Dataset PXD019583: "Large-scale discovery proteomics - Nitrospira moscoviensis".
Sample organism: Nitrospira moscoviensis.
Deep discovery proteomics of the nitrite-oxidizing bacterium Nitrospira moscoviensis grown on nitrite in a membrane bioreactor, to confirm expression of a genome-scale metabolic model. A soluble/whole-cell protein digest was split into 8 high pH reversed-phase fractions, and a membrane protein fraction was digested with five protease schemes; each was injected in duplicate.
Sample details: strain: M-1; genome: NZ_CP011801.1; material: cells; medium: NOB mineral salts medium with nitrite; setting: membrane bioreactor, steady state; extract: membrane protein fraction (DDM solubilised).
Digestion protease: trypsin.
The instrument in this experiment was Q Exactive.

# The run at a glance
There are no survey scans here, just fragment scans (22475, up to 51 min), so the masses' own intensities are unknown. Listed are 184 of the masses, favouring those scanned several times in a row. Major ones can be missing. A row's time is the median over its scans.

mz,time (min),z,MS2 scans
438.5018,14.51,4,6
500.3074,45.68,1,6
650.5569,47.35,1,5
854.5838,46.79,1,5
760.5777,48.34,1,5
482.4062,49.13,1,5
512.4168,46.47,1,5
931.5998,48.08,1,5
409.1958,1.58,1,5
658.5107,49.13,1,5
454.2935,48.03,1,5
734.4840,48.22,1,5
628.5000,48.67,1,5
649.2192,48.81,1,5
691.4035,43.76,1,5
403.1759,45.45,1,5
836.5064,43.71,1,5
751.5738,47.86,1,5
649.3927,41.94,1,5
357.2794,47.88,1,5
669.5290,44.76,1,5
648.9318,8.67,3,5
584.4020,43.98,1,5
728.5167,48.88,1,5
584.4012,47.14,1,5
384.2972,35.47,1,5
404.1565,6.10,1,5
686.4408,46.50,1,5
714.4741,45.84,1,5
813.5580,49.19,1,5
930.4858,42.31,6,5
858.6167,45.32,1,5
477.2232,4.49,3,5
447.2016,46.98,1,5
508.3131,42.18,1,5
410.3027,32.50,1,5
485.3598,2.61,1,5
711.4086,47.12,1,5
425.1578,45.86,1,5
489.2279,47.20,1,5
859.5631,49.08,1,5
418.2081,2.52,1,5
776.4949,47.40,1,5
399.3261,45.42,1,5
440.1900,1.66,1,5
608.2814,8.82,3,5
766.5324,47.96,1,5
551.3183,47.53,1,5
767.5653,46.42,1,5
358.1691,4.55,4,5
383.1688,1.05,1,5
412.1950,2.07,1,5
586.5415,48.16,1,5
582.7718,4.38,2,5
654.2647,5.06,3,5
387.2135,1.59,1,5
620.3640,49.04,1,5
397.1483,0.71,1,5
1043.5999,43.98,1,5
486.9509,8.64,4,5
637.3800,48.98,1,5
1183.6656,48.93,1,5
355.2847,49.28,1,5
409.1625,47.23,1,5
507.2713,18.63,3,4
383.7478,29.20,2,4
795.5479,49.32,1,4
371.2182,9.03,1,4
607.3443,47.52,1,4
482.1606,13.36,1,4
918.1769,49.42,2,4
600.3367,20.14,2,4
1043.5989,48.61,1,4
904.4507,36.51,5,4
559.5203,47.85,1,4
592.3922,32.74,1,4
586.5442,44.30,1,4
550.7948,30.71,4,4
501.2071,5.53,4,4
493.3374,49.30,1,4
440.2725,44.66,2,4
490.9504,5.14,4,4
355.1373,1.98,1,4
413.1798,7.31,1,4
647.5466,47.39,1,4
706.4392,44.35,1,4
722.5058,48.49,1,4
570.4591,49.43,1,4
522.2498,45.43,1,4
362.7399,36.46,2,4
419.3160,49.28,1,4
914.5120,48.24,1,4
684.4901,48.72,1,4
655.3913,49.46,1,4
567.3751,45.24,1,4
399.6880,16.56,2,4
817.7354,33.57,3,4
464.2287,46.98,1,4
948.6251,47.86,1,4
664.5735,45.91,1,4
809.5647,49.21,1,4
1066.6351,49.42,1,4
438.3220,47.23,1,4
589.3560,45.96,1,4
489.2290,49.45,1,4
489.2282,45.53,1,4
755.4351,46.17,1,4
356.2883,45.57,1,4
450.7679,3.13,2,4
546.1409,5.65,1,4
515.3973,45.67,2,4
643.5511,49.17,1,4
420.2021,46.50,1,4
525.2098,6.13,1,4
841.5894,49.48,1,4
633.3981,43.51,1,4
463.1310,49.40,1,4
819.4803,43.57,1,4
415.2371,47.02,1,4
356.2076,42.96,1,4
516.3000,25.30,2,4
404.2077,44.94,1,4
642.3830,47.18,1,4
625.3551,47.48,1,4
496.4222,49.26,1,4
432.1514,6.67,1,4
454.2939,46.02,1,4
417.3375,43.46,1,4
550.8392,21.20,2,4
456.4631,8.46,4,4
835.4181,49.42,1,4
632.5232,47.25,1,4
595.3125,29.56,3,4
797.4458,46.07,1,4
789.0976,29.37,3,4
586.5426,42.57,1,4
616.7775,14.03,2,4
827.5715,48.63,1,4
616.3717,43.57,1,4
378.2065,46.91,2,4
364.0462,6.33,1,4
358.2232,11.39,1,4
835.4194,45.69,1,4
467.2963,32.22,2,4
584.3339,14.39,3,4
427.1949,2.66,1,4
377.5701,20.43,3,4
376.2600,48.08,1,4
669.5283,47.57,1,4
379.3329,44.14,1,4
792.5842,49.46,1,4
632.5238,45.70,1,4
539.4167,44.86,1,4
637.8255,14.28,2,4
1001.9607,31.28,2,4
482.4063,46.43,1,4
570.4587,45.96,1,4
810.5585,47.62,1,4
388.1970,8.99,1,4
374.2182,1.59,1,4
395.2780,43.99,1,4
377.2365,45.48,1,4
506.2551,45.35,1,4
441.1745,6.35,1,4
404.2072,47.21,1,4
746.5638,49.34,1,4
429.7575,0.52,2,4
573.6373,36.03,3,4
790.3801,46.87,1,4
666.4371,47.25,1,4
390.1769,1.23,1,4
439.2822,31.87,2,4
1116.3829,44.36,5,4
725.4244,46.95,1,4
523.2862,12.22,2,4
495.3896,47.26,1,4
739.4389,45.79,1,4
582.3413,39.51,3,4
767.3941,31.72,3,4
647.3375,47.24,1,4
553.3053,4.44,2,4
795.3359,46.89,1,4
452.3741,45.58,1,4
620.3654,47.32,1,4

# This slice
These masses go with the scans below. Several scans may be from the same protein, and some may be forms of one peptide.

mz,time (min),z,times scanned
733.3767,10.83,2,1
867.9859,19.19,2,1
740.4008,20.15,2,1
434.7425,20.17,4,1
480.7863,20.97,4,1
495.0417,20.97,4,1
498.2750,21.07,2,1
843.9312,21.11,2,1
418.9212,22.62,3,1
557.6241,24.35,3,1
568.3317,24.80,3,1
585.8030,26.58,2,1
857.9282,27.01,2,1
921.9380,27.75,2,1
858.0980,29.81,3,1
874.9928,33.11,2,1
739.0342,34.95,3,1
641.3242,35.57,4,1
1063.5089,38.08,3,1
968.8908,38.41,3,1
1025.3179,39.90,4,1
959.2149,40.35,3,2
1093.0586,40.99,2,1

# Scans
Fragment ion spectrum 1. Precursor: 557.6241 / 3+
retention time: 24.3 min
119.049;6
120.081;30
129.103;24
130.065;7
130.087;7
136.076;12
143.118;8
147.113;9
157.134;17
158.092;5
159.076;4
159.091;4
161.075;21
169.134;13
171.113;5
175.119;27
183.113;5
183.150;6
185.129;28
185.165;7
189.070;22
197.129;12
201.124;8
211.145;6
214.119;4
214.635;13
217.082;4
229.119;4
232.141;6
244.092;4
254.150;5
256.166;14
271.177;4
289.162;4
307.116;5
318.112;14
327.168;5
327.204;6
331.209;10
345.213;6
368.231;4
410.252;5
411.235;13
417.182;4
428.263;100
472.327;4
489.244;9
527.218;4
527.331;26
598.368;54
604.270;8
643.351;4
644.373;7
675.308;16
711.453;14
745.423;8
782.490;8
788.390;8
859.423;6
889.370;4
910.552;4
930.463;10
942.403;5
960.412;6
Ions assigned: y1 +R at 175.119 | y2 +G at 232.141 | y3 +V at 331.209 | y4 +P at 428.263 | y4^2+ at 214.635 | y5 +V at 527.331 | y6 +A at 598.368 | y7 +I at 711.453 | y8 +A at 782.490 | y10 +GA at 910.552 | b2 +GM at 189.070 | b3 +E at 318.112 | b4 +V at 417.182 | b9 at 889.370 | b10 +A at 960.412 | y1-NH3 at 158.092 | y4-H2O at 410.252 | y4-NH3 at 411.235 | b10-H2O at 942.403 | a2 at 161.075 | internal AV-CO at 143.118 | internal AI-CO at 157.134 | internal TG at 159.076 | internal VP-CO at 169.134 | internal AV at 171.113 | internal AI at 185.129 | internal VP at 197.129 | internal EV-CO at 201.124 | internal DT at 217.082 | internal EV at 229.119 | internal QD at 244.092 | internal PVG at 254.150 | internal AAI at 256.166 | internal AAIA at 327.204
Peptide: GMEVQDTGAAIAVPVGR
Certainty: 0.99
Source protein: ATP synthase subunit beta (atpD, A0A0K2G7Z8)

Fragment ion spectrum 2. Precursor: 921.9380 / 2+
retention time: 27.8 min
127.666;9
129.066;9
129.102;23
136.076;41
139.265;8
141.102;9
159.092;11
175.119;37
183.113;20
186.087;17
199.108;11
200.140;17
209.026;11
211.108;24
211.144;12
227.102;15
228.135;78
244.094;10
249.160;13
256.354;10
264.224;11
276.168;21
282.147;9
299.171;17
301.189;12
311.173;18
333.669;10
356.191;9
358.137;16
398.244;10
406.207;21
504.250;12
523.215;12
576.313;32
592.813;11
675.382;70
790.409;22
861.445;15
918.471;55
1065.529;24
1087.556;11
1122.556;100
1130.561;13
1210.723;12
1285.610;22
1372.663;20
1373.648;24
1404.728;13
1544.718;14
Ions assigned: y1 +R at 175.119 | y4 +SGS at 406.207 | y6 +GL at 576.313 | y7 +V at 675.382 | y8 +D at 790.409 | y9 +A at 861.445 | y10 +G at 918.471 | y11 +F at 1065.529 | y12 +G at 1122.556 | y13 +Y at 1285.610 | y14 +S at 1372.663 | y16 +GD at 1544.718 | b2 +LN at 228.135 | b3 +A at 299.171 | b4 +G at 356.191 | b2-NH3 at 211.108 | b3-NH3 at 282.147 | a2 at 200.140 | internal AG at 129.066 | internal NA at 186.087 | internal AGD at 244.094 | internal NAGD at 358.137 | Imm-Y at 136.076
Peptide: LNAGDSYGFGADVGLSGSR
Certainty: 0.99
Source protein: Gamma-glutamyl phosphate reductase (proA, A0A0K2GAX5)

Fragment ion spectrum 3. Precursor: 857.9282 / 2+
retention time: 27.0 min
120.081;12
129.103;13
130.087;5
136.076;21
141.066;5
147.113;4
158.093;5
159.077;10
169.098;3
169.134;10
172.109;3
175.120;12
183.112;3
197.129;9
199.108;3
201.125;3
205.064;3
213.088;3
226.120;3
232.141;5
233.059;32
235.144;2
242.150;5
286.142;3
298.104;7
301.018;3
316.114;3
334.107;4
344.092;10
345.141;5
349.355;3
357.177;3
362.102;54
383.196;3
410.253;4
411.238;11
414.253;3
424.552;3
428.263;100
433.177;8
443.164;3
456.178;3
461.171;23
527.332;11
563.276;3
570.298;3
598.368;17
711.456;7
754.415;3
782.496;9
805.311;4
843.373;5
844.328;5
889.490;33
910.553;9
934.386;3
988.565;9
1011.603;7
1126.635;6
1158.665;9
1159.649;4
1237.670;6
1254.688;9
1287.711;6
Relative to scan 1, this peptide measures about 43.99 Da heavier. Recurring here: that scan's y1, y2, y4, y5, y6, y7, y8 and y10. Moved by the same mass: that scan's b2 to 233.059, b3 to 362.102, b4 to 461.171.
Ions assigned: y1 +R at 175.120 | y2 +G at 232.141 | y4 +PV at 428.263 | y5 +V at 527.332 | y6 +A at 598.368 | y7 +I at 711.456 | y8 +A at 782.496 | y10 +GA at 910.553 | y11 +T at 1011.603 | y12 +D at 1126.635 | y13 +Q at 1254.688 | b2 +[+27.9949]-GM[+15.9949] at 233.059 | b3 +E at 362.102 | b4 +V at 461.171 | b7 +QDT at 805.311 | y1-NH3 at 158.093 | y4-H2O at 410.253 | y4-NH3 at 411.238 | y13-NH3 at 1237.670 | b3-CH4SO at 298.104 | b3-H2O at 344.092 | b4-H2O at 443.164 | b8-H2O at 844.328 | a2 at 205.064 | a3 at 334.107 | a4 at 433.177 | internal TG-H2O at 141.066 | internal TG at 159.077 | internal VP-CO at 169.134 | internal VP at 197.129 | internal QDT at 345.141 | internal EVQ at 357.177
Peptide: [+27.9949]-GM[+15.9949]EVQDTGAAIAVPVGR
Certainty: 0.90
Source protein: ATP synthase subunit beta (atpD, A0A0K2G7Z8)

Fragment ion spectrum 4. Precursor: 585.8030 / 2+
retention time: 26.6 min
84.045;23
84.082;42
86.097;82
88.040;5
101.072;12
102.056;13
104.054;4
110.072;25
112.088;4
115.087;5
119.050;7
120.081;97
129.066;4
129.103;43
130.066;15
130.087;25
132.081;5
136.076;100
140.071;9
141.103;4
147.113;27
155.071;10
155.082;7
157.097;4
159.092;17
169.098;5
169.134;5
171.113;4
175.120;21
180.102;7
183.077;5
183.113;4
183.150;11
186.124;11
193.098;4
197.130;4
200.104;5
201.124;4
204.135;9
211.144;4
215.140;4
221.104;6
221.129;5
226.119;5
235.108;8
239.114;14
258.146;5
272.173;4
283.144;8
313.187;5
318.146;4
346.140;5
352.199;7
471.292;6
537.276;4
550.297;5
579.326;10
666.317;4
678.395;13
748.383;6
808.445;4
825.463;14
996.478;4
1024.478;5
Ions assigned: y1 +K at 147.113 | y4 +RFE at 579.326 | y5 +V at 678.395 | y6 +F at 825.463 | b2 +[-17.0265]-QA at 183.077 | b3 +Y at 346.140 | b6 +FVR at 748.383 | y1-H2O at 129.103 | y1-NH3 at 130.087 | y2-H2O at 258.146 | a1 at 84.045 | a2 at 155.082 | a3 at 318.146 | internal AY at 235.108 | Imm-K-NH3 at 84.082 | Imm-Q at 101.072 | Imm-E at 102.056 | Imm-R-NH3 at 112.088 | Imm-F at 120.081 | Imm-Y at 136.076
Peptide: [-17.0265]-QAYFVRFEK
Certainty: 0.99
Source protein: Putative Oligoendopeptidase F (NITMOv2_3603, A0A0K2GGB6)

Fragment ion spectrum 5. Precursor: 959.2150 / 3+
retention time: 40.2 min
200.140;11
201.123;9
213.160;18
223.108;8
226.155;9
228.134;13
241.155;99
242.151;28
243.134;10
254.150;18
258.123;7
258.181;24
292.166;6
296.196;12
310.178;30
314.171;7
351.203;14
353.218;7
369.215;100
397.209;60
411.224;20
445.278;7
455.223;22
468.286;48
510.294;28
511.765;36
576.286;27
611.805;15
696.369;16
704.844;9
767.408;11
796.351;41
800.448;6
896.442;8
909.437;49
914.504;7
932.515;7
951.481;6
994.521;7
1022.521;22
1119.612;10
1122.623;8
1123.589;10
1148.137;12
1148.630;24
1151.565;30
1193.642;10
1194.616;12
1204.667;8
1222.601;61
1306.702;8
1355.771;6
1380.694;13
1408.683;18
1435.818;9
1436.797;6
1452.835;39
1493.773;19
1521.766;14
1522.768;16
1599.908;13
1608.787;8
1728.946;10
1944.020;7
Ions assigned: y4 at 445.278 | y8 at 932.515 | y12 at 1355.771 | y13 +P at 1452.835 | y14 +F at 1599.908 | y14^2+ at 800.448 | y15 +E at 1728.946 | y16^2+ +V at 914.504 | y20^2+ at 1119.612 | y21^2+ +G at 1148.137 | y22^2+ +I at 1204.667 | b2 +[+27.9949]-VI at 241.155 | b3 +Q at 369.215 | b4 +V at 468.286 | y13-NH3 at 1435.818 | b3-H2O at 351.203 | a2 at 213.160 | internal GPV at 254.150 | internal PVV at 296.196 | internal VVD at 314.171 | internal GPVV at 353.218 | internal PVVD at 411.224 | internal PVVDV at 510.294 | y21^2+ 13C at 1148.630
Peptide: [+27.9949]-VIQVIGPVVDVEFPPGRLPNIYNALK
Certainty: 0.35
Source protein: ATP synthase subunit beta (atpD, A0A0K2G7Z8), if the peptide is right

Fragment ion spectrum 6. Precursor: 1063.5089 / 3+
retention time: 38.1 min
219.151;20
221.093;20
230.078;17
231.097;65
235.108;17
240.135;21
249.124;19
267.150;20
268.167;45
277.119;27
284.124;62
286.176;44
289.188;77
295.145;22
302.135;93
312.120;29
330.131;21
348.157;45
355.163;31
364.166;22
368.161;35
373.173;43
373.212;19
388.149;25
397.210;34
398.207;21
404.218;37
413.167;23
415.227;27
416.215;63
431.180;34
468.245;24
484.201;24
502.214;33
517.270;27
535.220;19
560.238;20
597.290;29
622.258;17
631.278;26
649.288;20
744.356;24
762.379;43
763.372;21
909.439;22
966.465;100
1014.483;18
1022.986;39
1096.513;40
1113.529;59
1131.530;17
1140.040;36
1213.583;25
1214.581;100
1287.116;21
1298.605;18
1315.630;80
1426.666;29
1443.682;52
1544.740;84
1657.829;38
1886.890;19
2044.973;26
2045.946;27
Ions assigned: none made
Peptide: unidentified

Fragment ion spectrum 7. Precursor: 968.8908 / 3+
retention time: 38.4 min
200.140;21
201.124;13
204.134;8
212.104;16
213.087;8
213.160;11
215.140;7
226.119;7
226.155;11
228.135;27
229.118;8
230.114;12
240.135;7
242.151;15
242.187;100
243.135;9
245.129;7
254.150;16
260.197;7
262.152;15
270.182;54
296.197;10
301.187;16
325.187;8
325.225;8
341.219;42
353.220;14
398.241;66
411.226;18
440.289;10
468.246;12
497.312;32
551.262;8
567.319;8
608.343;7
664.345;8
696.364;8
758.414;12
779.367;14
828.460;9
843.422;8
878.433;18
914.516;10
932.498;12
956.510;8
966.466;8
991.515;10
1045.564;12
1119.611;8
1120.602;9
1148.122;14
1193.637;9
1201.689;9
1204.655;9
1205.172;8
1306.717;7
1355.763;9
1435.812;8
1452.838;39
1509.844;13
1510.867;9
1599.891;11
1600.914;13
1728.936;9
Ions assigned: y2 +LK at 260.197 | y5 +YNA at 608.343 | y10 at 1201.689 | y12 +PG at 1355.763 | y14 +FP at 1599.891 | y15 +E at 1728.936 | y16^2+ +V at 914.516 | y20^2+ at 1119.611 | y21^2+ +G at 1148.122 | y22^2+ +I at 1204.655 | b2 +[+57.0215]-VI at 270.182 | b3 +Q at 398.241 | b4 +V at 497.312 | b13 at 1452.838 | b13-NH3 at 1435.812 | a2 at 242.187 | internal QV-CO at 200.140 | internal VE-CO at 201.124 | internal PN at 212.104 | internal VI at 213.160 | internal QV at 228.135 | internal VE at 229.118 | internal IQ at 242.151 | internal FP at 245.129 | internal GPV at 254.150 | internal PVV at 296.197 | internal LPN at 325.187 | internal IQV at 341.219 | internal GPVV at 353.220 | internal PVVD at 411.226
Peptide: [+57.0215]-VIQVIGPVVDVEFPPGRLPNIYNALK
Certainty: 0.70
Source protein: ATP synthase subunit beta (atpD, A0A0K2G7Z8), if the peptide is right

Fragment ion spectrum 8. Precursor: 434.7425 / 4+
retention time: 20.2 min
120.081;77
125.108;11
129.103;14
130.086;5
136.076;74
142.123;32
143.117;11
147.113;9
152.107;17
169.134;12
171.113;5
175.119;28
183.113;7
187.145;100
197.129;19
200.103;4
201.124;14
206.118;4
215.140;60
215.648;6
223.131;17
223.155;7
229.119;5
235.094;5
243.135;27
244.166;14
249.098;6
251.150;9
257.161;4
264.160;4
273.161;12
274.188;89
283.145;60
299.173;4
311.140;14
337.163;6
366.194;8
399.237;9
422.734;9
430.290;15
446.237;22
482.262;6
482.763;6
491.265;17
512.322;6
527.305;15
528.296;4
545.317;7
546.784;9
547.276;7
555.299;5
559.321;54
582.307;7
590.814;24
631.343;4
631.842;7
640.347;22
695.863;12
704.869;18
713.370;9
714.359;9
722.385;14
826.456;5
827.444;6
Ions assigned: y1 +R at 175.119 | y2 +V at 274.188 | y3 +R at 430.290 | y3^2+ at 215.648 | y4 +N[+0.9840] at 545.317 | y4^2+ at 273.161 | y6^2+ +GE at 366.194 | y7^2+ +L at 422.734 | y8^2+ +H at 491.265 | y9^2+ +Q at 555.299 | y10^2+ +A at 590.814 | y11^2+ +V at 640.347 | y12^2+ +E at 704.869 | b2 +LT at 215.140 | y2-NH3 at 257.161 | y4-H2O at 527.305 | y6-H2O at 713.370 | y6-NH3 at 714.359 | y7-H2O at 826.456 | y7-NH3 at 827.444 | y8-H2O^2+ at 482.262 | y9-NH3^2+ at 546.784 | y11-H2O^2+ at 631.343 | y12-H2O^2+ at 695.863 | b2-H2O at 197.129 | a2 at 187.145 | internal VA-CO at 143.117 | internal VA at 171.113 | internal AQ at 200.103 | internal EV-CO at 201.124 | internal HL-CO at 223.155 | internal EV at 229.119 | internal LE at 243.135 | internal HL at 251.150 | internal VAQ at 299.173 | internal AQH at 337.163 | y8-H2O^2+ 13C at 482.763 | y11-H2O^2+ 13C at 631.842
Peptide: LTLEVAQHLGEN[+0.9840]RVR
Certainty: 0.99
Source protein: ATP synthase subunit beta (atpD, A0A0K2G7Z8)

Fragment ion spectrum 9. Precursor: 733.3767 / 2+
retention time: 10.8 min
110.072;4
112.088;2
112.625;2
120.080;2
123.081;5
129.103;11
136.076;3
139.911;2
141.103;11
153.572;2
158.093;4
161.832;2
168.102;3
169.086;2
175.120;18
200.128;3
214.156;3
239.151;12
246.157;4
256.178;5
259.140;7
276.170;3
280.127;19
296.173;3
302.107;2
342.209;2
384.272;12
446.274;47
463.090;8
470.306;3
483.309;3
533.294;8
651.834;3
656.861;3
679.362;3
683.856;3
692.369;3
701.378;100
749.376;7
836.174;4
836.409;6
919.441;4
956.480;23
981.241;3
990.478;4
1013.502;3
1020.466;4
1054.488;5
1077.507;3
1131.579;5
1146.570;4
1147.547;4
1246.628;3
Ions assigned: y1 +R at 175.120 | y2 +T at 276.170 | y4 +GL at 446.274 | y7 +STD at 749.376 | y8 +S at 836.409 | y10 +AM[+15.9949] at 1054.488 | b2 +VR at 256.178 | b5 +GVA at 483.309 | b10 at 1020.466 | b11 +G at 1077.507 | y1-NH3 at 158.093 | y2-NH3 at 259.140 | b2-NH3 at 239.151 | b3-NH3 at 296.173 | b10-CH4SO at 956.480 | b11-CH4SO at 1013.502 | precursor-CH4SO^2+ at 701.378 | Imm-R-NH3 at 112.088
Peptide: VRGVAM[+15.9949]SSTDGLTR
Certainty: 0.99
Source protein: ATP synthase subunit beta (atpD, A0A0K2G7Z8)

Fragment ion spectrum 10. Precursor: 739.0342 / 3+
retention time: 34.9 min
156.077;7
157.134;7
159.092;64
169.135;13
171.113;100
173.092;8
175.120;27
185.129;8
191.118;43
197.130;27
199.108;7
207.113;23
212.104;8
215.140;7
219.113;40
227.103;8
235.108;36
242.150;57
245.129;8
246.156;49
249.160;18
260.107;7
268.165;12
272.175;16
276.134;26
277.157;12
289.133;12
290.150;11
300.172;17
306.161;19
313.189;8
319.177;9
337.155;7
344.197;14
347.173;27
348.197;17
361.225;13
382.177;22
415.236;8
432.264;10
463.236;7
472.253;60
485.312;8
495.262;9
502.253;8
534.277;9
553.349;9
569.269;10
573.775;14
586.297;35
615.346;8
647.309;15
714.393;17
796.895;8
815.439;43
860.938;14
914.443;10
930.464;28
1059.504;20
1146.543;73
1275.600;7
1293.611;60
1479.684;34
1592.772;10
Ions assigned: y1 +R at 175.120 | y2 +A at 246.156 | y4 +PE at 472.253 | y5 +N at 586.297 | y6 +K at 714.393 | y7 +T at 815.439 | y8 +D at 930.464 | y9 +E at 1059.504 | y10 +S at 1146.543 | y10^2+ at 573.775 | y11 +F at 1293.611 | y11^2+ at 647.309 | y12 +W at 1479.684 | y13 +L at 1592.772 | y13^2+ at 796.895 | b2 +LG at 171.113 | b3 +A at 242.150 | y5-NH3 at 569.269 | y11-H2O at 1275.600 | internal AF-CO at 191.118 | internal PE-CO at 199.108 | internal AY-CO at 207.113 | internal NP at 212.104 | internal AF at 219.113 | internal PE at 227.103 | internal AY at 235.108 | internal YL-CO at 249.160 | internal LW-CO at 272.175 | internal GAF at 276.134 | internal YL at 277.157 | internal AFA at 290.150 | internal LW at 300.172 | internal TKN at 344.197 | internal GAFA at 347.173 | internal FAY at 382.177 | internal YLW at 463.236 | internal FAYL at 495.262 | internal AYLW at 534.277 | Imm-W at 159.092
Peptide: LGAFAYLWFSEDTKNPEAR
Certainty: 0.99
Source protein: Putative Oligoendopeptidase F (NITMOv2_3603, A0A0K2GGB6)

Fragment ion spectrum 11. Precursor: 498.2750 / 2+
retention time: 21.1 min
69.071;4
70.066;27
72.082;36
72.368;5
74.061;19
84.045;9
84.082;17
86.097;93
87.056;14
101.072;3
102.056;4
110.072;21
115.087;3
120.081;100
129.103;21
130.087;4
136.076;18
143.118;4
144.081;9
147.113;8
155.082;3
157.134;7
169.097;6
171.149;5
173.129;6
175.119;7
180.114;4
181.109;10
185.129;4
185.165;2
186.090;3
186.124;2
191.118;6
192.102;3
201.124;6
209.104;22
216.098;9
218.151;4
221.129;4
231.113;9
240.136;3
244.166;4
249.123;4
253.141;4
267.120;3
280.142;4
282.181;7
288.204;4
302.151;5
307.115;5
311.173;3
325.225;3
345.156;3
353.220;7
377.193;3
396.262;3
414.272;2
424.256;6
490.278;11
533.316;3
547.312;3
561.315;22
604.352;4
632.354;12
Ions assigned: y1 +K at 147.113 | y2 +A at 218.151 | y5 +TDI at 547.312 | b2 +LS at 201.124 | y1-H2O at 129.103 | y1-NH3 at 130.087 | a2 at 173.129 | Imm-T at 74.061 | Imm-K-NH3 at 84.082 | Imm-L/I at 86.097 | Imm-F at 120.081
Peptide: LSFTTDIAK
Certainty: 0.95
Source protein: UDP-glucose 6-dehydrogenase (udg, A0A0K2GIT0)

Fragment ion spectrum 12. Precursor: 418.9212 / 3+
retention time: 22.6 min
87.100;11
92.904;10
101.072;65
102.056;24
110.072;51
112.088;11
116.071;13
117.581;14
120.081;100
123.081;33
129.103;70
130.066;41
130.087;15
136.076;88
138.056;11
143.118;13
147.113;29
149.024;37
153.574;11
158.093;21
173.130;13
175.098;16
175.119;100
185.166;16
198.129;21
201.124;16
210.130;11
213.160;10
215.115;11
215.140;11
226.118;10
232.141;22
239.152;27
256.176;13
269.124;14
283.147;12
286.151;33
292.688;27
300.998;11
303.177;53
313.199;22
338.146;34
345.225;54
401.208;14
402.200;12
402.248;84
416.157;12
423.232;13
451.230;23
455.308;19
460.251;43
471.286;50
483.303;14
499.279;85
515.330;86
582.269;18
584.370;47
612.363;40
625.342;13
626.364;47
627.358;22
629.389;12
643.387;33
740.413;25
Ions assigned: y1 +R at 175.119 | y2 +Q at 303.177 | y3 +V at 402.248 | y4 +L at 515.330 | y5 +Q at 643.387 | b2 +VR at 256.176 | b3 +G at 313.199 | b4 +W at 499.279 | b5 +I at 612.363 | b6 +Q at 740.413 | y1-NH3 at 158.093 | y2-NH3 at 286.151 | y5-NH3 at 626.364 | b2-NH3 at 239.152 | a4 at 471.286 | a5 at 584.370 | Imm-Q at 101.072 | Imm-R-NH3 at 112.088
Peptide: VRGWIQLVQR
Certainty: 0.99
Source protein: Uncharacterized protein (NITMOv2_0316, A0A0K2G7A8)

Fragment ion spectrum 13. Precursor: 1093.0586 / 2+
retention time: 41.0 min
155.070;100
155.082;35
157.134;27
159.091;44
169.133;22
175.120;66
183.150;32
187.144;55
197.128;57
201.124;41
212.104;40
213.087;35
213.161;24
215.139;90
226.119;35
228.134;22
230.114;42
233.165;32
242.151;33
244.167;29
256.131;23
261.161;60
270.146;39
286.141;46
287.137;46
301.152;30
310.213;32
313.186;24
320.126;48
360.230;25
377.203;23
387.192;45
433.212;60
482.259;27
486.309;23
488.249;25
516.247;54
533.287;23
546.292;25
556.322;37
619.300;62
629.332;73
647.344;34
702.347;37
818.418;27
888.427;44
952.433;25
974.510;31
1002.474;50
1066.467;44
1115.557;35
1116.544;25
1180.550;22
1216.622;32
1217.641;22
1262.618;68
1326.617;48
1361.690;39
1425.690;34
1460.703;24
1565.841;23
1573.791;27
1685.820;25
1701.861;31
Ions assigned: y3 +TEK at 377.203 | y5 +NQ at 619.300 | y7 +WM[+15.9949] at 952.433 | y8 +N at 1066.467 | y10 +FI at 1326.617 | y11 +V at 1425.690 | y13 +FL at 1685.820 | b2 +IT at 215.139 | b6 at 647.344 | y6-CH4SO at 702.347 | y7-CH4SO at 888.427 | y9-CH4SO at 1115.557 | y10-CH4SO at 1262.618 | y11-CH4SO at 1361.690 | b2-H2O at 197.128 | b3-H2O at 310.213 | b5-H2O at 482.259 | b6-H2O at 629.332 | a2 at 187.144 | internal LGD at 286.141 | internal GDF at 320.126 | internal FLV at 360.230 | internal LGDF at 433.212 | Imm-W at 159.091
Peptide: ITLGDFLVFINWM[+15.9949]NQTEK
Certainty: 0.99
Source protein: Uncharacterized protein (NITMOv2_0316, A0A0K2G7A8)

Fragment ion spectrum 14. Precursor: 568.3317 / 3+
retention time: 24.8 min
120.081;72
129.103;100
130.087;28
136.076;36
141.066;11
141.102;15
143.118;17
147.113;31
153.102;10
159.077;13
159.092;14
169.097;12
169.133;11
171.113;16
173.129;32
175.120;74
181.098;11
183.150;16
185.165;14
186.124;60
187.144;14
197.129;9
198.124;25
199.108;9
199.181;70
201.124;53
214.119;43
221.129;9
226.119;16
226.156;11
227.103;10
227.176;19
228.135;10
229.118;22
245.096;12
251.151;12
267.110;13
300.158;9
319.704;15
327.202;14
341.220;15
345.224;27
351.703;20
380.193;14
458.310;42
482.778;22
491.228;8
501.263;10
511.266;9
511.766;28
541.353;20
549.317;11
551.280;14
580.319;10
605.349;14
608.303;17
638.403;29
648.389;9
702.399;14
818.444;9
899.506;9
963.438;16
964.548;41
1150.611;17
Ions assigned: y1 +K at 147.113 | y9 at 964.548 | y9^2+ at 482.778 | y11 +GE at 1150.611 | b2 +LI at 227.176 | b3 +N at 341.220 | y1-H2O at 129.103 | y1-NH3 at 130.087 | y6-H2O^2+ at 327.202 | a2 at 199.181
Peptide: LINVLGEPVD[-18.0106]EKGPIK
Certainty: 0.20
Close rivals: LINVLGEPVDE[-18.0106]KGPIK, 0.15
Source protein: ATP synthase subunit beta (atpD, A0A0K2G7Z8), if the peptide is right

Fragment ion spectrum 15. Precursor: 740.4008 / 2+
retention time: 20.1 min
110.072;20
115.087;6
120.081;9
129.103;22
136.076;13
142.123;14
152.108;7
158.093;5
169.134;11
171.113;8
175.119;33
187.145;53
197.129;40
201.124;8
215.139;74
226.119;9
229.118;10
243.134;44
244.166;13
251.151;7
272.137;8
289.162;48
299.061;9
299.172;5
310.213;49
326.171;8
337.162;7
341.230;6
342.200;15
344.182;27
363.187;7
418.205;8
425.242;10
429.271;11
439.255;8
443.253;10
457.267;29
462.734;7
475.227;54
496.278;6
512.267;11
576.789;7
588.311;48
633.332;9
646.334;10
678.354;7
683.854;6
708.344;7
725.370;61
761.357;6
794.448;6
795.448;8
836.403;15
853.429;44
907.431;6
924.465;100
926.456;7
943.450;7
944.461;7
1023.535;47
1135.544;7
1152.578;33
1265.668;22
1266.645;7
Relative to scan 8, this peptide measures about 256.15 Da lighter. The peaks in common include scan 8's b2 and y1. Moved by the same mass, divided by the ion's charge: scan 8's y4 to 289.162 (y2 here), y8^2+ to 363.187 (y6^2+ here), y10^2+ to 462.734 (y8^2+ here), y11^2+ to 512.267 (y9^2+ here), y12^2+ to 576.789 (y10^2+ here).
Ions assigned: y1 +R at 175.119 | y2 +N at 289.162 | y3 +E at 418.205 | y4 +G at 475.227 | y5 +L at 588.311 | y6 +H at 725.370 | y6^2+ at 363.187 | y7 +Q at 853.429 | y8 +A at 924.465 | y8^2+ at 462.734 | y9 +V at 1023.535 | y9^2+ at 512.267 | y10 +E at 1152.578 | y10^2+ at 576.789 | y11 +L at 1265.668 | y11^2+ at 633.332 | y12^2+ +T at 683.854 | b2 +LT at 215.139 | b4 +LE at 457.267 | y1-NH3 at 158.093 | y2-NH3 at 272.137 | y6-NH3 at 708.344 | y7-NH3 at 836.403 | y10-NH3 at 1135.544 | b2-H2O at 197.129 | b3-H2O at 310.213 | b4-H2O at 439.255 | a2 at 187.145 | a4 at 429.271 | internal VA at 171.113 | internal EV-CO at 201.124 | internal EV at 229.118 | internal LE at 243.134 | internal HL at 251.151 | internal VAQ at 299.172 | internal TLE-H2O at 326.171 | internal AQH at 337.162 | internal LEV at 342.200 | internal TLE at 344.182 | internal TLEV at 443.253 | Imm-H at 110.072
Peptide: LTLEVAQHLGENR
Certainty: 0.99
Source protein: ATP synthase subunit beta (atpD, A0A0K2G7Z8)

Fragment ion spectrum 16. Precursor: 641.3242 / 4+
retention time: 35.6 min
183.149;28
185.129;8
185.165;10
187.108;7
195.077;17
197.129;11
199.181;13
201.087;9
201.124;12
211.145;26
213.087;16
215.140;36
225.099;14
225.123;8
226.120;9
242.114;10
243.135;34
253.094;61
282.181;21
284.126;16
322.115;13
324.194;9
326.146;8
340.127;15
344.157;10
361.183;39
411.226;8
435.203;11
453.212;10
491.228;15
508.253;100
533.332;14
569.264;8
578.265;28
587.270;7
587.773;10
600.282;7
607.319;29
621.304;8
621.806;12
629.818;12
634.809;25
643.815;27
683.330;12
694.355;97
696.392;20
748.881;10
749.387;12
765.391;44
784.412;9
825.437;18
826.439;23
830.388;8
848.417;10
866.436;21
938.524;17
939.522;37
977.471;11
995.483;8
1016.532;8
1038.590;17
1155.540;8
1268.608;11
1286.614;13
Ions assigned: y3 +GER at 361.183 | y4 +F at 508.253 | y5 +V at 607.319 | y6 +S at 694.355 | y7 +A at 765.391 | y8 +T at 866.436 | y9 +E at 995.483 | b2 +DH at 253.094 | b3 +S at 340.127 | b4 +I at 453.212 | b5 +F at 600.282 | b10^2+ at 587.270 | b11 +L at 1286.614 | b11^2+ at 643.815 | b13^2+ +PL at 748.881 | b14^2+ +A at 784.412 | y3-NH3 at 344.157 | y4-NH3 at 491.228 | y8-H2O at 848.417 | y9-H2O at 977.471 | y12-H2O^2+ at 629.818 | b3-H2O at 322.115 | b4-H2O at 435.203 | b7-H2O at 830.388 | b10-H2O at 1155.540 | b10-H2O^2+ at 578.265 | b11-H2O at 1268.608 | b11-H2O^2+ at 634.809 | b12-H2O^2+ at 683.330 | a2 at 225.099 | internal LP-CO at 183.149 | internal LA at 185.129 | internal SV at 187.108 | internal TL-H2O at 197.129 | internal AE at 201.087 | internal SI at 201.124 | internal LP at 211.145 | internal TL at 215.140 | internal PLA at 282.181 | internal HST at 326.146 | internal PLAE at 411.226 | b10^2+ 13C at 587.773 | b13^2+ 13C at 749.387
Peptide: DHSIFTFHSTLPLAETASVFGER
Certainty: 0.99
Source protein: Putative Oligoendopeptidase F (NITMOv2_3603, A0A0K2GGB6)

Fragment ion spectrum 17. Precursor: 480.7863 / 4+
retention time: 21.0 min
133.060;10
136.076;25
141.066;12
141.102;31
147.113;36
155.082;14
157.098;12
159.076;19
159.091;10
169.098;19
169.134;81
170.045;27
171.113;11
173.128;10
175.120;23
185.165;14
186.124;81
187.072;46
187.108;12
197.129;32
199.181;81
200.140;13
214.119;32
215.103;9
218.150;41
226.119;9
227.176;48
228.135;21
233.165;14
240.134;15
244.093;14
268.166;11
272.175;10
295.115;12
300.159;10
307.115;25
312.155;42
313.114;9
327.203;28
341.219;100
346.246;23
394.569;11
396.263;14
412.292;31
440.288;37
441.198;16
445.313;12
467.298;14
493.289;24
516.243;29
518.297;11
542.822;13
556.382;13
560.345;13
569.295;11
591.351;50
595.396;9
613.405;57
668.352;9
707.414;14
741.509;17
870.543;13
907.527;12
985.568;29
Ions assigned: y1 +K at 147.113 | y2 +A at 218.150 | y3 +K at 346.246 | y5 +PI at 556.382 | y6 +G at 613.405 | y8 +EK at 870.543 | y9 +D at 985.568 | y9^2+ at 493.289 | y10^2+ +V at 542.822 | y11^2+ +P at 591.351 | y11^3+ at 394.569 | b2 +LI at 227.176 | b3 +N at 341.219 | b4 +V at 440.288 | y2-H2O at 200.140 | a2 at 199.181 | a4 at 412.292 | internal GPI at 268.166 | internal LGE at 300.159 | internal PVD at 312.155 | internal INV at 327.203 | internal KGPI at 396.263 | internal EPVD at 441.198 | internal PVDEK at 569.295
Peptide: LINVLGEPVDEKGPIKAK
Certainty: 0.99
Source protein: ATP synthase subunit beta (atpD, A0A0K2G7Z8)
Likely interfering peptide: NKSADVGVDQSLFDGKLK (4+), giving y4 at 445.313 | b5 at 516.243 | y5 at 560.345 | y6 at 707.414 | y8 at 907.527

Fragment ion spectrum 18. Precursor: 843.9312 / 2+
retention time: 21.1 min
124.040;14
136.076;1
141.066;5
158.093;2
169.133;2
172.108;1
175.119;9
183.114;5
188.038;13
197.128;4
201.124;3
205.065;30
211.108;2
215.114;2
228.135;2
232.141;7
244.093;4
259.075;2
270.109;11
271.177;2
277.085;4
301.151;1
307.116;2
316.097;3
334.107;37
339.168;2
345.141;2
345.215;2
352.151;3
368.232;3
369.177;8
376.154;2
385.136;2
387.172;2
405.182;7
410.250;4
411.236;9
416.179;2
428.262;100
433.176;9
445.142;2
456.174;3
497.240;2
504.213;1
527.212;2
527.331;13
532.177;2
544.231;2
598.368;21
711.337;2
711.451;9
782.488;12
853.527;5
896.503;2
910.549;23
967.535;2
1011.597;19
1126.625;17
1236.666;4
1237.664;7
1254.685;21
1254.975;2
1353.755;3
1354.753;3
Compared with scan 1, this peptide measures about 16.00 Da heavier. Shared peaks include scan 1's y1, y2, y4, y5, y6, y7, y8 and y10. Shifted by that mass: that scan's b2 to 205.065, b3 to 334.107, b4 to 433.176.
Ions assigned: y1 +R at 175.119 | y2 +G at 232.141 | y4 +PV at 428.262 | y5 +V at 527.331 | y6 +A at 598.368 | y7 +I at 711.451 | y8 +A at 782.488 | y9 +A at 853.527 | y10 +G at 910.549 | y11 +T at 1011.597 | y12 +D at 1126.625 | y13 +Q at 1254.685 | y14 +V at 1353.755 | b2 +GM[+15.9949] at 205.065 | b3 +E at 334.107 | b4 +V at 433.176 | y1-NH3 at 158.093 | y2-NH3 at 215.114 | y4-H2O at 410.250 | y4-NH3 at 411.236 | y13-H2O at 1236.666 | y13-NH3 at 1237.664 | b2-CH4SO at 141.066 | b3-CH4SO at 270.109 | b3-H2O at 316.097 | b4-CH4SO at 369.177 | b5-CH4SO at 497.240 | a4 at 405.182 | internal VP-CO at 169.133 | internal VP at 197.128 | internal VQ at 228.135 | internal QD at 244.093 | internal M[+15.9949]E-H2O at 259.075 | internal M[+15.9949]E at 277.085 | internal TGAA at 301.151 | internal QDT at 345.141 | internal M[+15.9949]EV at 376.154 | internal M[+15.9949]EVQ at 504.213 | y14 13C at 1354.753
Peptide: GM[+15.9949]EVQDTGAAIAVPVGR
Certainty: 0.99
Source protein: ATP synthase subunit beta (atpD, A0A0K2G7Z8)

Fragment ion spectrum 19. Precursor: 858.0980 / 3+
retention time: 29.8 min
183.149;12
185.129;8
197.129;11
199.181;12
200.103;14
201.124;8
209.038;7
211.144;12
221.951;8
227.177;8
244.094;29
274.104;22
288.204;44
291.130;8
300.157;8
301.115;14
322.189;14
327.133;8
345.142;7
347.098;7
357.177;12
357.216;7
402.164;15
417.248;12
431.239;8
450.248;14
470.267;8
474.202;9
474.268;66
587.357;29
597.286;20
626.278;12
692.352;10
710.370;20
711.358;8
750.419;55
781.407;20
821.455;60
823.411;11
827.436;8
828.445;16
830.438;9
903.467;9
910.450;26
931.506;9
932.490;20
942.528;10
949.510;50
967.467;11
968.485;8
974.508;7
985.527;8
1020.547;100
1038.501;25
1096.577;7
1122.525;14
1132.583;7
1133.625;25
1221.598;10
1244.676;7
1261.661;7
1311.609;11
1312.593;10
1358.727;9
Ions assigned: y2 +LR at 288.204 | y3 +E at 417.248 | y4 +G at 474.268 | y5 +I at 587.357 | y6 +Y at 750.419 | y7 +A at 821.455 | y8 +Q at 949.510 | y9 +A at 1020.547 | y10 +L at 1133.625 | b2 +LA at 185.129 | b3 +H at 322.189 | b4 +Q at 450.248 | b5 +M[+15.9949] at 597.286 | b6 +I at 710.370 | b7 +A at 781.407 | b8 +E at 910.450 | b9 +G at 967.467 | b10 +A at 1038.501 | b13 +TGD at 1311.609 | y8-H2O at 931.506 | y8-NH3 at 932.490 | y11-NH3 at 1244.676 | y12-H2O at 1358.727 | y16-NH3^2+ at 823.411 | y23-NH3^2+ at 1221.598 | b6-H2O at 692.352 | b9-CH4SO at 903.467 | b10-CH4SO at 974.508 | b11-NH3 at 1122.525 | b12-CH4SO at 1132.583 | internal AQ at 200.103 | internal DQ at 244.094 | internal TGD at 274.104 | internal IGE at 300.157 | internal GDQ at 301.115 | internal ATGD at 345.142 | internal DQL at 357.177 | internal TGDQ at 402.164
Peptide: LAHQM[+15.9949]IAEGATGDQLAQAYIGELR
Certainty: 0.99
Source protein: Putative Oligoendopeptidase F (NITMOv2_3603, A0A0K2GGB6)

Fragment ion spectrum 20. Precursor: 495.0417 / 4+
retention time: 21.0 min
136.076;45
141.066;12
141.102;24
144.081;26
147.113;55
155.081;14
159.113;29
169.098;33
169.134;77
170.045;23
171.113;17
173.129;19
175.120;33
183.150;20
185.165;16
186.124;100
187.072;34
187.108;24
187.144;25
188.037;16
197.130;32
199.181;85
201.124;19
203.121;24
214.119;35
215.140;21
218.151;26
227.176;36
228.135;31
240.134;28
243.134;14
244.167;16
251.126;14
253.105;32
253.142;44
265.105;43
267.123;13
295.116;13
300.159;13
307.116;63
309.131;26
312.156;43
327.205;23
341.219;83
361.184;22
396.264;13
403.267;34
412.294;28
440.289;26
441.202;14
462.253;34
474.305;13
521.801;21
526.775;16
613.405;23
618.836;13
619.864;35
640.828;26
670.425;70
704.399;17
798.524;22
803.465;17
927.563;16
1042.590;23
Relative to scan 17, the neutral mass is about 57.02 Da heavier. Shared peaks include scan 17's b2, b3, b4, y1 and y2. Shifted by that mass: scan 17's y3 to 403.267, y5 to 613.405, y6 to 670.425, y8 to 927.563, y9 to 1042.590.
Ions assigned: y1 +K at 147.113 | y2 +A at 218.151 | y3 +K[+57.0215] at 403.267 | y5 +PI at 613.405 | y6 +G at 670.425 | y7 +K at 798.524 | y8 +E at 927.563 | y9 +D at 1042.590 | y9^2+ at 521.801 | y11^2+ +PV at 619.864 | b2 +LI at 227.176 | b3 +N at 341.219 | b4 +V at 440.289 | y2-NH3 at 201.124 | y6-NH3^2+ at 327.205 | a2 at 199.181 | a4 at 412.294 | internal LGE at 300.159 | internal PVD at 312.156 | internal PIK[+57.0215] at 396.264 | internal EPVD at 441.202
Peptide: LINVLGEPVDEKGPIK[+57.0215]AK
Certainty: 0.90
Source protein: ATP synthase subunit beta (atpD, A0A0K2G7Z8)

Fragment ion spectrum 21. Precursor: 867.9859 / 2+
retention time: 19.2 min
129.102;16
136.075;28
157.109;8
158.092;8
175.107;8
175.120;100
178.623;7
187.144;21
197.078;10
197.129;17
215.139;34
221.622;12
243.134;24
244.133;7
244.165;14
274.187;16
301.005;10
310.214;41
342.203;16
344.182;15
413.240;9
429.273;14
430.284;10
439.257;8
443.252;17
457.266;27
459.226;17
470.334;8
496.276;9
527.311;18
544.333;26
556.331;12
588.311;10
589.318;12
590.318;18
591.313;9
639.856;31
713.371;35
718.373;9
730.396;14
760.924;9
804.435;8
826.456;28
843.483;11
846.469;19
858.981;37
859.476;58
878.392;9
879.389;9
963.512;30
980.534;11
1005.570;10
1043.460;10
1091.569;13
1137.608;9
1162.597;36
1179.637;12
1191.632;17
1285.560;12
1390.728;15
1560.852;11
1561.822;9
Relative to scan 8, this peptide measures about 0.98 Da lighter. Recurring here: that scan's b2, y1, y2 and y3. Moved by the same mass, divided by the ion's charge: that scan's y4 to 544.333, y10^2+ to 590.318, y11^2+ to 639.856.
Ions assigned: y1 +R at 175.120 | y2 +V at 274.187 | y3 +R at 430.284 | y4 +N at 544.333 | y6 +GE at 730.396 | y7 +L at 843.483 | y8 +H at 980.534 | y10 +AQ at 1179.637 | y10^2+ at 590.318 | y11^2+ +V at 639.856 | y13^2+ +LE at 760.924 | b2 +LT at 215.139 | b4 +LE at 457.266 | b5 +V at 556.331 | b9 at 1005.570 | b11 +GE at 1191.632 | b14 +NRV at 1560.852 | y1-H2O at 157.109 | y1-NH3 at 158.092 | y4-NH3 at 527.311 | y6-NH3 at 713.371 | y7-NH3 at 826.456 | y7-H2O^2+ at 413.240 | y8-NH3 at 963.512 | y9-NH3 at 1091.569 | y10-NH3 at 1162.597 | y12-NH3 at 1390.728 | b2-H2O at 197.129 | b3-H2O at 310.214 | b4-H2O at 439.257 | a2 at 187.144 | a4 at 429.273 | precursor-H2O^2+ at 858.981 | precursor-NH3^2+ at 859.476 | internal LE at 243.134 | internal LEV at 342.203 | internal TLE at 344.182 | internal TLEV at 443.252
Peptide: LTLEVAQHLGENRVR
Certainty: 0.99
Source protein: ATP synthase subunit beta (atpD, A0A0K2G7Z8)

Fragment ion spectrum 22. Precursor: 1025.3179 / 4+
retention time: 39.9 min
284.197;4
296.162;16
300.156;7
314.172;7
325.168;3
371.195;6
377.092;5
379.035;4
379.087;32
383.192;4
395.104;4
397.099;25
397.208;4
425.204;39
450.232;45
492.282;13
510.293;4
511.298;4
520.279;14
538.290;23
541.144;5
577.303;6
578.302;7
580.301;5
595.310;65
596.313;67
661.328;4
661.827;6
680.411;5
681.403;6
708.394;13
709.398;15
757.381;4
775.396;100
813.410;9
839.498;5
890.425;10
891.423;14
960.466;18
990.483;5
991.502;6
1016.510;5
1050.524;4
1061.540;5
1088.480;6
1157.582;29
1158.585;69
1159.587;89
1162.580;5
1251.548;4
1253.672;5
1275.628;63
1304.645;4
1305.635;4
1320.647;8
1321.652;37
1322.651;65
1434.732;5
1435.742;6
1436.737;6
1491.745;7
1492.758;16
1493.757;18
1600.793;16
Ions assigned: y12 at 1321.652 | y12^2+ at 661.328 | y13 +I at 1434.732 | y6-NH3^2+ at 314.172 | y7-NH3^2+ at 371.195 | y12-NH3 at 1304.645 | y12^2+ 13C at 661.827 | y12 13C at 1322.651 | y13 13C at 1435.742 | y13 13C2 at 1436.737
Peptide: KLALEANVIAQEAQLGQLLSHLHANIASLYENLGQAQK picked at isotope +1
Certainty: 0.35
Source protein: Uncharacterized protein (NITMOv2_0316, A0A0K2G7A8), if the peptide is right

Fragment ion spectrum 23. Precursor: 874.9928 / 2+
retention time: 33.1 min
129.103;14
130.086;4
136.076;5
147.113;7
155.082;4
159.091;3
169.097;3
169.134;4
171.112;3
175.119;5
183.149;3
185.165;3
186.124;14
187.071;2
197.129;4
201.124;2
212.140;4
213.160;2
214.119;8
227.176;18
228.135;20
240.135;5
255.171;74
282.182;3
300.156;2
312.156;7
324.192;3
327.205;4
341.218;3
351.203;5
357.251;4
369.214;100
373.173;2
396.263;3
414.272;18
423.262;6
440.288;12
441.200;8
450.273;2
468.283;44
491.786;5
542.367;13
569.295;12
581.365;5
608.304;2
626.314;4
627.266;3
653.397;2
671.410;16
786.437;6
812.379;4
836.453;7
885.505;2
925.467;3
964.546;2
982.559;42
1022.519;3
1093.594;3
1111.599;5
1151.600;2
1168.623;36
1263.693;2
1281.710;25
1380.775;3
Ions assigned: y1 +K at 147.113 | y3 +PI at 357.251 | y4 +G at 414.272 | y5 +K at 542.367 | y6 +E at 671.410 | y7 +D at 786.437 | y8 +V at 885.505 | y9 +P at 982.559 | y9^2+ at 491.786 | y10 +E at 1111.599 | y11 +G at 1168.623 | y12 +L at 1281.710 | y13 +V at 1380.775 | b2 +[+27.9949]-LI at 255.171 | b3 +N at 369.214 | b4 +V at 468.283 | b5 +L at 581.365 | y1-H2O at 129.103 | y1-NH3 at 130.086 | y4-H2O at 396.263 | y6-H2O at 653.397 | y9-H2O at 964.546 | y10-H2O at 1093.594 | y11-NH3 at 1151.600 | y12-H2O at 1263.693 | b3-H2O at 351.203 | b4-H2O at 450.273 | a2 at 227.176 | a3 at 341.218 | a4 at 440.288 | internal GP at 155.082 | internal PV-CO at 169.134 | internal LG at 171.112 | internal VL-CO at 185.165 | internal KG at 186.124 | internal GE at 187.071 | internal PV at 197.129 | internal VL at 213.160 | internal NV at 214.119 | internal IN at 228.135 | internal LGE at 300.156 | internal PVD at 312.156 | internal INV at 327.205 | internal DEK at 373.173 | internal EPVD at 441.200 | internal PVDEK at 569.295 | internal PVDEKG at 626.314
Peptide: [+27.9949]-LINVLGEPVDEKGPIK
Certainty: 0.85
Source protein: ATP synthase subunit beta (atpD, A0A0K2G7Z8)

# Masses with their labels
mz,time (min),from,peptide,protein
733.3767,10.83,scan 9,VRGVAM[+15.9949]SSTDGLTR,atpD
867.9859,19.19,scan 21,LTLEVAQHLGENRVR,atpD
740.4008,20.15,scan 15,LTLEVAQHLGENR,atpD
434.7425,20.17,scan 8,LTLEVAQHLGEN[+0.9840]RVR,atpD
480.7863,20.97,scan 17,LINVLGEPVDEKGPIKAK,atpD
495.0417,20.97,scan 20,LINVLGEPVDEKGPIK[+57.0215]AK,atpD
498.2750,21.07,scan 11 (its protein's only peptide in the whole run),LSFTTDIAK,udg (rests on one peptide)
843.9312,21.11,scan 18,GM[+15.9949]EVQDTGAAIAVPVGR,atpD
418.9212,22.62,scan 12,VRGWIQLVQR,Uncharacterized protein (A0A0K2G7A8)
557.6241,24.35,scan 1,GMEVQDTGAAIAVPVGR,atpD
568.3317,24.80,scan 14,LINVLGEPVD[-18.0106]EKGPIK (only a guess),"atpD, if the peptide is right"
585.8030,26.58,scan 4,[-17.0265]-QAYFVRFEK,Putative Oligoendopeptidase F (A0A0K2GGB6)
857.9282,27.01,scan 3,[+27.9949]-GM[+15.9949]EVQDTGAAIAVPVGR,atpD
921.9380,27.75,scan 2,LNAGDSYGFGADVGLSGSR,proA
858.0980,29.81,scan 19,LAHQM[+15.9949]IAEGATGDQLAQAYIGELR,Putative Oligoendopeptidase F (A0A0K2GGB6)
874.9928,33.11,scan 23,[+27.9949]-LINVLGEPVDEKGPIK,atpD
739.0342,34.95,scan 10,LGAFAYLWFSEDTKNPEAR,Putative Oligoendopeptidase F (A0A0K2GGB6)
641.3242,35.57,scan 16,DHSIFTFHSTLPLAETASVFGER,Putative Oligoendopeptidase F (A0A0K2GGB6)
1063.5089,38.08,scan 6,unknown,-
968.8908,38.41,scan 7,[+57.0215]-VIQVIGPVVDVEFPPGRLPNIYNALK (uncertain),"atpD, if the peptide is right"
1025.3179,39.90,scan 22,KLALEANVIAQEAQLGQLLSHLHANIASLYENLGQAQK picked at isotope +1 (only a guess),"Uncharacterized protein (A0A0K2G7A8), if the peptide is right"
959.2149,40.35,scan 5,[+27.9949]-VIQVIGPVVDVEFPPGRLPNIYNALK (only a guess),"atpD, if the peptide is right"
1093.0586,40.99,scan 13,ITLGDFLVFINWM[+15.9949]NQTEK,Uncharacterized protein (A0A0K2G7A8)

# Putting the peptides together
- Scans 1, 3, 8, 9, 15, 17, 18, 20, 21 and 23: 6 peptides of ATP synthase subunit beta (atpD, A0A0K2G7Z8). These scans cover residues 47-90 and 96-113 of its 480 residues. Scans 5, 7 and 14 may belong here too.
- Scans 4, 10, 16 and 19: 4 peptides of Putative Oligoendopeptidase F (NITMOv2_3603, A0A0K2GGB6). These scans cover residues 84-102, 409-431 and 465-497 of its 603 residues.
- Scans 12 and 13: 2 peptides of Uncharacterized protein (NITMOv2_0316, A0A0K2G7A8). These scans cover residues 17-34 and 53-62 of its 125 residues. Scan 22 may belong here too.